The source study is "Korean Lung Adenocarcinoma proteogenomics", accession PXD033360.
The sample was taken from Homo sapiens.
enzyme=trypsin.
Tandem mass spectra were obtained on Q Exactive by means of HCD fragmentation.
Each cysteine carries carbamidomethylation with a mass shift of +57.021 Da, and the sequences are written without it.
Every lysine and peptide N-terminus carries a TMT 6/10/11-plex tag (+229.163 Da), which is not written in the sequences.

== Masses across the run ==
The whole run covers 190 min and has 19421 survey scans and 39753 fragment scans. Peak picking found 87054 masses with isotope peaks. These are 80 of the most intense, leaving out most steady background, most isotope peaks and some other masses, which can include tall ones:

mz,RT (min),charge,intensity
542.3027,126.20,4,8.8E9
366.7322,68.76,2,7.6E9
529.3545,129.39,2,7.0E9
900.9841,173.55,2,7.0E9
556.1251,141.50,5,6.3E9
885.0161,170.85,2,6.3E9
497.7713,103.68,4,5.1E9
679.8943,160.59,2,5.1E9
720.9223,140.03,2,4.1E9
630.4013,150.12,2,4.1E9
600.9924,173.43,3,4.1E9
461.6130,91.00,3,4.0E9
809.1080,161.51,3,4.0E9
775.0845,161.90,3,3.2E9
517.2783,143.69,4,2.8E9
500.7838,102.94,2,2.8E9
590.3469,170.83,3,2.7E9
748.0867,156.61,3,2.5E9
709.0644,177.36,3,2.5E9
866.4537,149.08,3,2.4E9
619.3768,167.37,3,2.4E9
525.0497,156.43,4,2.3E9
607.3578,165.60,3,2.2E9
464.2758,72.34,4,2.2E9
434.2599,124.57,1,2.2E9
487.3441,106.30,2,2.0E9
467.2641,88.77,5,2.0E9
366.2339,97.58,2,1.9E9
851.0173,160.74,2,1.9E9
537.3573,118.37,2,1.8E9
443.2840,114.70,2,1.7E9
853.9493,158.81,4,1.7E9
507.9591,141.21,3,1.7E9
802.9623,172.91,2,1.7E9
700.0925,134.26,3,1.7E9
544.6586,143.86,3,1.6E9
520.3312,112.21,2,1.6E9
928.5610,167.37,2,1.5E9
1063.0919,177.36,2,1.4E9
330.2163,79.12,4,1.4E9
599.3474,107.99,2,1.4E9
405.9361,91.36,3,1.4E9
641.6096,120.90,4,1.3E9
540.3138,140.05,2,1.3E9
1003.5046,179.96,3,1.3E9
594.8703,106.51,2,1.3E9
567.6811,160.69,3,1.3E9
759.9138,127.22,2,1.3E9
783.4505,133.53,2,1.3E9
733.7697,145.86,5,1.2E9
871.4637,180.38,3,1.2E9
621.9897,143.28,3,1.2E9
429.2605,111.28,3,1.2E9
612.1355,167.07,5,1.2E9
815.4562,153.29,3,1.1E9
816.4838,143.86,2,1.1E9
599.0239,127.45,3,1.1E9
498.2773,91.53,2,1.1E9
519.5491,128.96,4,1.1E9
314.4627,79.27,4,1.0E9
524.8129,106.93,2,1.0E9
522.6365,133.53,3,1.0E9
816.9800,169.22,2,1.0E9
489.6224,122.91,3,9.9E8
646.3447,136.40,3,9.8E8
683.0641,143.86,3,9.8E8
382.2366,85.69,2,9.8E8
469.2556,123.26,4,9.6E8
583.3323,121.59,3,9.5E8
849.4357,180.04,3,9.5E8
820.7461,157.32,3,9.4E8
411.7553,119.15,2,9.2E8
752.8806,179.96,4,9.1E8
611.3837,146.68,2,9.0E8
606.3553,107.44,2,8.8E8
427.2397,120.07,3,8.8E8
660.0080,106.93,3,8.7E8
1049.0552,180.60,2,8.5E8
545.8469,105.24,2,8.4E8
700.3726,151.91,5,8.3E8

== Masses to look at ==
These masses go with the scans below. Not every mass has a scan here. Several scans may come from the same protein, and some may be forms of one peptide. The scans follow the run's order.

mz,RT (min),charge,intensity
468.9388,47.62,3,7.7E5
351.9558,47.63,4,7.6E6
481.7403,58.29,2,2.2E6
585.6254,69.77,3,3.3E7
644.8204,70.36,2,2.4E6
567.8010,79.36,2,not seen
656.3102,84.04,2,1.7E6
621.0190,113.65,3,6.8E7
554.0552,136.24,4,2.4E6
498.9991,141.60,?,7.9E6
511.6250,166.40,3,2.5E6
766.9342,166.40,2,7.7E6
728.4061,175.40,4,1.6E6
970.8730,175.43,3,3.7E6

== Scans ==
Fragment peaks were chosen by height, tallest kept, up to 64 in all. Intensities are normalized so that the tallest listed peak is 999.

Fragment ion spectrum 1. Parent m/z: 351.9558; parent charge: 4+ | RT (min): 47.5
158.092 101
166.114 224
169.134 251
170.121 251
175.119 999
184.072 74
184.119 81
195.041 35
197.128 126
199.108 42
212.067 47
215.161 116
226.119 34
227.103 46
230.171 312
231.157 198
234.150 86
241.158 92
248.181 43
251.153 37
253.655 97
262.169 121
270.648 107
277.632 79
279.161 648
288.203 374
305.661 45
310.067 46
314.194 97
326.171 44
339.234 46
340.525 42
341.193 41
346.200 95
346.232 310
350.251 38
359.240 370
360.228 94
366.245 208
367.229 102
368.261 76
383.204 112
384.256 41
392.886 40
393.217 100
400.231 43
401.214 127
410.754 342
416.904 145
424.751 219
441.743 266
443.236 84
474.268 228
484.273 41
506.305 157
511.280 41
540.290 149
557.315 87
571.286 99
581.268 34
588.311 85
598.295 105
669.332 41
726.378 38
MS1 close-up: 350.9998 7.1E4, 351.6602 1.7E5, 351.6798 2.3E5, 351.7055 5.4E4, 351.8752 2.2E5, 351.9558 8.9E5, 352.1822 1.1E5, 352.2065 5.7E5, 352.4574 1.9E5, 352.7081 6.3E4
Peak identities:
- 175.12: y1 +R
- 166.11: y2²⁺ +R
- 557.32: y4 +PE
- 279.16: y4²⁺
- 393.22: y6²⁺ +VE
- 441.74: y7²⁺ +P
- 367.23: b1 +H
- 184.12: b1²⁺
- 262.17: b2²⁺ +R
- 360.23: b4²⁺ +PV
- 424.75: b5²⁺ +E
- 158.09: y1-NH3
- 314.19: y2-NH3
- 443.24: y3-NH3
- 540.29: y4-NH3
- 270.65: y4-NH3²⁺
- 669.33: y5-NH3
- 511.28: y8-NH3²⁺
- 506.31: b2-NH3
- 253.66: b2-NH3²⁺
- 339.23: a1
- 169.13: int. PV-CO
- 197.13: int. PV
- 199.11: int. EP-CO
- 227.10: int. EP
- 326.17: int. PVE
- 383.20: int. PER
- 230.17: intact tag
Hits: {"HRPVEPERR": 0.99}
From: Large ribosomal subunit protein bL19m (MRPL19, P49406)

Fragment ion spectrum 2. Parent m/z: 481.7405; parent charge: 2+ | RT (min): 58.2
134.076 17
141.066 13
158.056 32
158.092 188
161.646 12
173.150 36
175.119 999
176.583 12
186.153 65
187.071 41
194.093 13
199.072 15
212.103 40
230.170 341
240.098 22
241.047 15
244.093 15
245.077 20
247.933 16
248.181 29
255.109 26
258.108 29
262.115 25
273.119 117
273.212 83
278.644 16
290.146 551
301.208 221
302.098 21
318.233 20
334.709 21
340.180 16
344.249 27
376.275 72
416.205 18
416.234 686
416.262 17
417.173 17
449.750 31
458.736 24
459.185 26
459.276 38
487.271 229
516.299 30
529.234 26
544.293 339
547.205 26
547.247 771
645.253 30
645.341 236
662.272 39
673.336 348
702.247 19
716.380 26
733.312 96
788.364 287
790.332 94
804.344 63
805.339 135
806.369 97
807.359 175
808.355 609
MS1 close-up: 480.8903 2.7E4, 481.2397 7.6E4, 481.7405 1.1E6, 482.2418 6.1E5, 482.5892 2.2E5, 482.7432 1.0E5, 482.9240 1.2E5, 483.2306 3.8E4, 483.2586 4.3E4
Peak identities:
- 175.12: y1 +R
- 290.15: y2 +D
- 547.25: y5 +AGE
- 662.27: y6 +D
- 301.21: b1 +A
- 416.23: b2 +D
- 487.27: b3 +A
- 544.29: b4 +G
- 673.34: b5 +E
- 788.36: b6 +D
- 158.09: y1-NH3
- 273.12: y2-NH3
- 459.19: y4-NH3
- 529.23: y5-H2O
- 645.25: y6-NH3
- 273.21: a1
- 459.28: a3
- 516.30: a4
- 645.34: a5
- 187.07: int. DA
- 240.10: int. AGE-H2O
- 244.09: int. DAG
- 245.08: int. ED
- 258.11: int. AGE
- 302.10: int. GED
- 230.17: intact tag
Hits: {"ADAGEDR": 0.99}
From: Chloride intracellular channel protein 6 (CLIC6, Q96NY7)

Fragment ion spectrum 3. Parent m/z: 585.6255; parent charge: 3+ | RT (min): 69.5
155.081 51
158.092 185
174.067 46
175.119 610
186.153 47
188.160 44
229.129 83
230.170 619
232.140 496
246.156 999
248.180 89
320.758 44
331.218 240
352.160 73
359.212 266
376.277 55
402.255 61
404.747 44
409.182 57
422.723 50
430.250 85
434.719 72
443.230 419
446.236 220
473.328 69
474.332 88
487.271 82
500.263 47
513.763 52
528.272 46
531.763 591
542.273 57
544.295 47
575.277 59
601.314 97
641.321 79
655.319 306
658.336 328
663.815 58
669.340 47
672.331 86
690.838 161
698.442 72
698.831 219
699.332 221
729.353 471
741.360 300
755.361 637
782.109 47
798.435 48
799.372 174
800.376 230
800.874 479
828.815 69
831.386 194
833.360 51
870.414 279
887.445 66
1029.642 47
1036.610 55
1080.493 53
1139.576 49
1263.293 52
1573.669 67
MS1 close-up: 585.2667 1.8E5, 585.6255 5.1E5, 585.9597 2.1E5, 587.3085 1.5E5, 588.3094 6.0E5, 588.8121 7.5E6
Peak identities:
- 175.12: y1 +R
- 246.16: y2 +A
- 446.24: y4 +AE
- 575.28: y5 +E
- 672.33: y6 +P
- 729.35: y7 +G
- 443.23: y8²⁺ +R
- 698.83: y15²⁺
- 359.21: b1 +E
- 430.25: b2 +A
- 487.27: b3 +G
- 544.30: b4 +G
- 601.31: b5 +G
- 658.34: b6 +G
- 870.41: b8 +PD
- 513.76: b9²⁺ +R
- 542.27: b10²⁺ +G
- 655.32: b12²⁺ +PE
- 690.84: b13²⁺ +A
- 755.36: b14²⁺ +E
- 158.09: y1-NH3
- 229.13: y2-NH3
- 434.72: y8-NH3²⁺
- 331.22: a1
- 402.26: a2
- 155.08: int. GP
- 230.17: intact tag
- 699.33: y15²⁺ iso1
Hits: {"EAGGGGPDRGPEAEAR": 0.99}
From: Chloride intracellular channel protein 6 (CLIC6, Q96NY7)

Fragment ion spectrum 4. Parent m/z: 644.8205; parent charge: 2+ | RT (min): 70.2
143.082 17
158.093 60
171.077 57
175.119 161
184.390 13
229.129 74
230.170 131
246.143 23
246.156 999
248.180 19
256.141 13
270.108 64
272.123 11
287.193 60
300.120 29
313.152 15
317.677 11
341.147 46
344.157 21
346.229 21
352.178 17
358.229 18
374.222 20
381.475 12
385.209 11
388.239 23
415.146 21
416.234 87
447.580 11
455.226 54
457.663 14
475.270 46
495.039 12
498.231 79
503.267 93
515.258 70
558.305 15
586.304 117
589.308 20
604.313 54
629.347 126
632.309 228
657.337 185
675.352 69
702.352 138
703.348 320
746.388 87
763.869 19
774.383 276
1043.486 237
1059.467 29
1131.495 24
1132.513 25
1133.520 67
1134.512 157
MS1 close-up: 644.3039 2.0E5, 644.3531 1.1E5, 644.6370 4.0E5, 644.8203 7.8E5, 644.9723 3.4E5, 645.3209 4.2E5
Peak identities:
- 175.12: y1 +R
- 246.16: y2 +A
- 515.26: y5 +PGD
- 657.34: y7 +AA
- 287.19: b1 +G
- 374.22: b2 +S
- 503.27: b3 +E
- 632.31: b4 +E
- 703.35: b5 +A
- 774.38: b6 +A
- 1043.49: b9 +PGD
- 158.09: y1-NH3
- 229.13: y2-NH3
- 344.16: y3-NH3
- 498.23: y5-NH3
- 346.23: a2
- 475.27: a3
- 604.31: a4
- 675.35: a5
- 746.39: a6
- 143.08: int. AA
- 270.11: int. PGD
- 272.12: int. EAA
- 341.15: int. APGD
- 230.17: intact tag
Hits: {"GSEEAAPGDAR": 0.99}
From: Chloride intracellular channel protein 6 (CLIC6, Q96NY7)

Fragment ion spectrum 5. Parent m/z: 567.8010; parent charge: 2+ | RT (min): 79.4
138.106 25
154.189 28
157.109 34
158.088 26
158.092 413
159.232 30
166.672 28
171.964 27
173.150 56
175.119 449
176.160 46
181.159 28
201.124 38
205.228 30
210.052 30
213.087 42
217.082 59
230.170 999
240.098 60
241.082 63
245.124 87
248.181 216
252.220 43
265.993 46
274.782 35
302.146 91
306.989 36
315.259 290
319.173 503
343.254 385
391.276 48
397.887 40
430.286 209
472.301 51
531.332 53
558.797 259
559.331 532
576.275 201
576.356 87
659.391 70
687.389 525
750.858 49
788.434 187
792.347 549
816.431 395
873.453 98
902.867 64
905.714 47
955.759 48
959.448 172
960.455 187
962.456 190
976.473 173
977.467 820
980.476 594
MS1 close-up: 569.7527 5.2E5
Peak identities:
- 175.12: y1 +R
- 319.17: y3 +GS
- 576.28: y5 +QE
- 792.35: y7 +SE
- 343.25: b1 +L
- 430.29: b2 +S
- 559.33: b3 +E
- 687.39: b4 +Q
- 816.43: b5 +E
- 873.45: b6 +G
- 157.11: y1-H2O
- 158.09: y1-NH3
- 245.12: y2-NH3
- 302.15: y3-NH3
- 315.26: a1
- 531.33: a3
- 659.39: a4
- 788.43: a5
- 558.80: parent-H2O²⁺
- 217.08: int. SE
- 230.17: intact tag
Hits: {"LSEQEGSR": 0.99}
From: Solute carrier family 35 member E3 (SLC35E3, Q7Z769)

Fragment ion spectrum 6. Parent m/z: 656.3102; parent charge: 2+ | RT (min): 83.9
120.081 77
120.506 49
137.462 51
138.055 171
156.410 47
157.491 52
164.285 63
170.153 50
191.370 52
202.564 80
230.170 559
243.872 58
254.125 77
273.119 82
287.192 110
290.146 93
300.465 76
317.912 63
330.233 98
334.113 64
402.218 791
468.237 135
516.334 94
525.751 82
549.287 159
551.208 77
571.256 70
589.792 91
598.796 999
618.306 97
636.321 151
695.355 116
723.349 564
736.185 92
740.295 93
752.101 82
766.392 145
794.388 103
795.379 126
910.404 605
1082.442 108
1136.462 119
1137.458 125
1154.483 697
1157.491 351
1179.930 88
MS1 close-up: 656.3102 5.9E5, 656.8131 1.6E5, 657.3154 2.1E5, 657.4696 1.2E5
Peak identities: none
Hits: no peptide assigned

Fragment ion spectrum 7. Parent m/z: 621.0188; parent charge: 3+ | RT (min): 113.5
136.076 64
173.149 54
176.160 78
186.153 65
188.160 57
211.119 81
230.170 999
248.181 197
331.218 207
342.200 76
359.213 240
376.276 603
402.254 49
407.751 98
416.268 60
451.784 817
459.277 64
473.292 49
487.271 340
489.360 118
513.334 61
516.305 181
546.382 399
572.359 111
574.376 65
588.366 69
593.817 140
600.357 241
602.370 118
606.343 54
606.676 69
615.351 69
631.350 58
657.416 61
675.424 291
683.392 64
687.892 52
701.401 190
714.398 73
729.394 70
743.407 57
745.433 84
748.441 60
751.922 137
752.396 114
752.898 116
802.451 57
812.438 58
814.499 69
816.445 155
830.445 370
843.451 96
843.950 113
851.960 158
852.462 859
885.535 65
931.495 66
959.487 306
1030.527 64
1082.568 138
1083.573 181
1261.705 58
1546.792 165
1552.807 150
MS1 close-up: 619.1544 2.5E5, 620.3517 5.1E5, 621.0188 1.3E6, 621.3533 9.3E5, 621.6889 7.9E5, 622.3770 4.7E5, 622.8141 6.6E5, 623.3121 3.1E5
Peak identities:
- 376.28: y1 +K
- 489.36: y2 +I
- 546.38: y3 +G
- 675.42: y4 +E
- 416.27: y5²⁺ +R
- 451.78: y6²⁺ +A
- 516.31: y7²⁺ +E
- 1261.71: y9 +TE
- 631.35: y9²⁺
- 687.89: y10²⁺ +L
- 751.92: y11²⁺ +Q
- 359.21: b1 +E
- 487.27: b2 +Q
- 600.36: b3 +L
- 701.40: b4 +T
- 830.45: b5 +E
- 959.49: b6 +E
- 1030.53: b7 +A
- 593.82: b8²⁺ +R
- 657.42: y4-H2O
- 814.50: y5-NH3
- 407.75: y5-NH3²⁺
- 885.54: y6-NH3
- 743.41: y11-NH3²⁺
- 683.39: b4-H2O
- 812.44: b5-H2O
- 331.22: a1
- 459.28: a2
- 572.36: a3
- 802.45: a5
- 931.50: a6
- 230.17: intact tag
Hits: {"EQLTEEAREGIK": 0.99}
From: DnaJ homolog subfamily B member 11 (DNAJB11, Q9UBS4)

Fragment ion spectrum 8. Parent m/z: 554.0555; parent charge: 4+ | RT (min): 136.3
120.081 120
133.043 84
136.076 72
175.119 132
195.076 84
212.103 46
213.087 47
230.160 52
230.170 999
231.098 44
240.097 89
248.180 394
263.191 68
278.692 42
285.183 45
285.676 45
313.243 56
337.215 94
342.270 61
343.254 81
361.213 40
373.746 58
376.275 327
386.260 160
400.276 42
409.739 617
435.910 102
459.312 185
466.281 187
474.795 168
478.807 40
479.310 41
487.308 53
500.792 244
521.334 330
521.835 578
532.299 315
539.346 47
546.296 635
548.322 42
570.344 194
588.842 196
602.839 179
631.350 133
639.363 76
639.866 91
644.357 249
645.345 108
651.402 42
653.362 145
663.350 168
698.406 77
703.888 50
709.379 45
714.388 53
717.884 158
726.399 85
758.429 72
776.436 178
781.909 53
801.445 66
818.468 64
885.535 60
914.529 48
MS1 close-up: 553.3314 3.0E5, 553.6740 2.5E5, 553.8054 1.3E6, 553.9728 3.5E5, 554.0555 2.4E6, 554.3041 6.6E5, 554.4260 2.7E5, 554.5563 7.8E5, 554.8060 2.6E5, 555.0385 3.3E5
Peak identities:
- 376.28: y1 +K
- 400.28: b2 +GI
- 278.69: b3²⁺ +R
- 818.47: b5 +FD
- 409.74: b5²⁺
- 466.28: b6²⁺ +L
- 546.30: b7²⁺ +C
- 602.84: b8²⁺ +L
- 653.36: b9²⁺ +T
- 717.88: b10²⁺ +E
- 781.91: b11²⁺ +Q
- 459.31: y2-CH4SO
- 539.35: b3-NH3
- 801.45: b5-NH3
- 914.53: b6-NH3
- 644.36: b9-H2O²⁺
- 120.08: immonium F
- 133.04: immonium C(cam)
- 230.17: intact tag
Hits: {"GIRFDLCLTEQQM[Oxidation]K": 0.90}
From: Large ribosomal subunit protein bL19m (MRPL19, P49406)

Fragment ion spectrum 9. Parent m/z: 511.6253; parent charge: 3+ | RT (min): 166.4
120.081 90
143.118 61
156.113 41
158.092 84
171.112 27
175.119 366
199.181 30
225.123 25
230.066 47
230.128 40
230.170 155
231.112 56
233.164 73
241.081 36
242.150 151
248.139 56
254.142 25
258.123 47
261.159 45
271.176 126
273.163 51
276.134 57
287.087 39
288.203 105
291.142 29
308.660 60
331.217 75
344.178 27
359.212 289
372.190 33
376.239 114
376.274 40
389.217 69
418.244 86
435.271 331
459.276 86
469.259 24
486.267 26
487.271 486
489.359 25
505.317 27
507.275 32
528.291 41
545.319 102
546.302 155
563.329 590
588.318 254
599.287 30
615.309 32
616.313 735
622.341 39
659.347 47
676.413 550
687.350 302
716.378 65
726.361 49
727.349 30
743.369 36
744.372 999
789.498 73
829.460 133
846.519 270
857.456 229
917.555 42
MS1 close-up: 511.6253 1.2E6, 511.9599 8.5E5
Peak identities:
- 175.12: y1 +R
- 288.20: y2 +L
- 435.27: y3 +F
- 563.33: y4 +Q
- 676.41: y5 +L
- 789.50: y6 +L
- 846.52: y7 +G
- 917.56: y8 +A
- 359.21: b1 +E
- 487.27: b2 +Q
- 616.31: b3 +E
- 687.35: b4 +A
- 744.37: b5 +G
- 857.46: b6 +L
- 158.09: y1-NH3
- 271.18: y2-NH3
- 418.24: y3-NH3
- 545.32: y4-H2O
- 546.30: y4-NH3
- 469.26: b2-H2O
- 599.29: b3-NH3
- 726.36: b5-H2O
- 727.35: b5-NH3
- 331.22: a1
- 588.32: a3
- 716.38: a5
- 829.46: a6
- 143.12: int. GL-CO
- 171.11: int. GL
- 233.16: int. FL-CO
- 242.15: int. LQ
- 248.14: int. QF-CO
- 261.16: int. FL
- 276.13: int. QF
- 389.22: int. LQF
- 120.08: immonium F
- 230.17: intact tag
Hits: {"EQEAGLLQFLR": 0.99}
From: Hsp70-binding protein 1 (HSPBP1, Q9NZL4)

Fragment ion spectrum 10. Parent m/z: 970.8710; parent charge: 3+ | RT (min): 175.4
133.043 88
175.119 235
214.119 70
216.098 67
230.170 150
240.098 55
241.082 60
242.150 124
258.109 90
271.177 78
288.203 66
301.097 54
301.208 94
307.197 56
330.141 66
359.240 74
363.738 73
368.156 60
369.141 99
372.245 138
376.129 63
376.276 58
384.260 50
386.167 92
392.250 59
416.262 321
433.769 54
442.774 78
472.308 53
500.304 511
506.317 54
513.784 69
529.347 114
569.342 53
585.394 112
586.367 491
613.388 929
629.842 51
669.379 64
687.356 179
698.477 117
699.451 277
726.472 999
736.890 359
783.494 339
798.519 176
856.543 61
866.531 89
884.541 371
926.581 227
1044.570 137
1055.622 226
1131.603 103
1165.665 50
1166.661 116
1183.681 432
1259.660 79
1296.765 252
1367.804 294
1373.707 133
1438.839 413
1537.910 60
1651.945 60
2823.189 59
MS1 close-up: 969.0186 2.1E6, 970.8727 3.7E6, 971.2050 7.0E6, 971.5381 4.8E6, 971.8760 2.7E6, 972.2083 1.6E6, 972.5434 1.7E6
Peak identities:
- 175.12: y1 +R
- 288.20: y2 +L
- 359.24: y3 +A
- 416.26: y4 +G
- 529.35: y5 +L
- 586.37: y6 +G
- 699.45: y7 +L
- 798.52: y8 +V
- 926.58: y9 +Q
- 1055.62: y10 +E
- 1183.68: y11 +Q
- 1296.77: y12 +I
- 1367.80: y13 +A
- 1438.84: y14 +A
- 1537.91: y15 +V
- 1651.95: y16 +N
- 301.21: b1 +A
- 372.25: b2 +A
- 500.30: b3 +Q
- 613.39: b4 +L
- 726.47: b5 +I
- 783.49: b6 +G
- 884.54: b7 +T
- 1044.57: b8 +C
- 1131.60: b9 +S
- 1259.66: b10 +Q
- 1373.71: b11 +N
- 271.18: y2-NH3
- 569.34: y6-NH3
- 1165.67: y11-H2O
- 1166.66: y11-NH3
- 866.53: b7-H2O
- 472.31: a3
- 585.39: a4
- 698.48: a5
- 856.54: a7
- 214.12: int. NV
- 216.10: int. SQ
- 240.10: int. QE-H2O
- 242.15: int. QL
- 258.11: int. QE
- 330.14: int. SQN
- 368.16: int. QEQ-H2O
- 376.13: int. CSQ
- 386.17: int. QEQ
- 133.04: immonium C(cam)
- 230.17: intact tag
Hits: {"AAQLIGTCSQNVAAIQEQVLGLGALR": 0.99}
From: Hsp70-binding protein 1 (HSPBP1, Q9NZL4)

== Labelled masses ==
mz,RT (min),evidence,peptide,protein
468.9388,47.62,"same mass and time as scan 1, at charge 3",HRPVEPERR,MRPL19
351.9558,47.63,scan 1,HRPVEPERR,MRPL19
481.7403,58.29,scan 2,ADAGEDR,CLIC6
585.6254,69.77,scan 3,EAGGGGPDRGPEAEAR,CLIC6
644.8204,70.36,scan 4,GSEEAAPGDAR,CLIC6
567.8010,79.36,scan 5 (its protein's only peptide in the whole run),LSEQEGSR,SLC35E3 (rests on one peptide)
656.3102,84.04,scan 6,not assigned,-
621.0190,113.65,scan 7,EQLTEEAREGIK,DNAJB11
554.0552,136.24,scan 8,GIRFDLCLTEQQM[Oxidation]K,MRPL19
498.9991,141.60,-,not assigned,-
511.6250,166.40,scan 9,EQEAGLLQFLR,HSPBP1
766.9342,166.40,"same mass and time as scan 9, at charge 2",EQEAGLLQFLR,HSPBP1
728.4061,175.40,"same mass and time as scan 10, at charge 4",AAQLIGTCSQNVAAIQEQVLGLGALR,HSPBP1
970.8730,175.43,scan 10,AAQLIGTCSQNVAAIQEQVLGLGALR,HSPBP1

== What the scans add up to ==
- Scans 1 and 8: 2 peptides of Large ribosomal subunit protein bL19m (MRPL19, P49406). These scans cover residues 66-74 and 242-255 of its 292 residues.
- Scans 2, 3 and 4: 3 peptides of Chloride intracellular channel protein 6 (CLIC6, Q96NY7). These scans cover residues 59-74 and 341-358 of its 704 residues.
- Scans 9 and 10: 2 peptides of Hsp70-binding protein 1 (HSPBP1, Q9NZL4). These scans cover residues 165-190 and 218-228 of its 359 residues.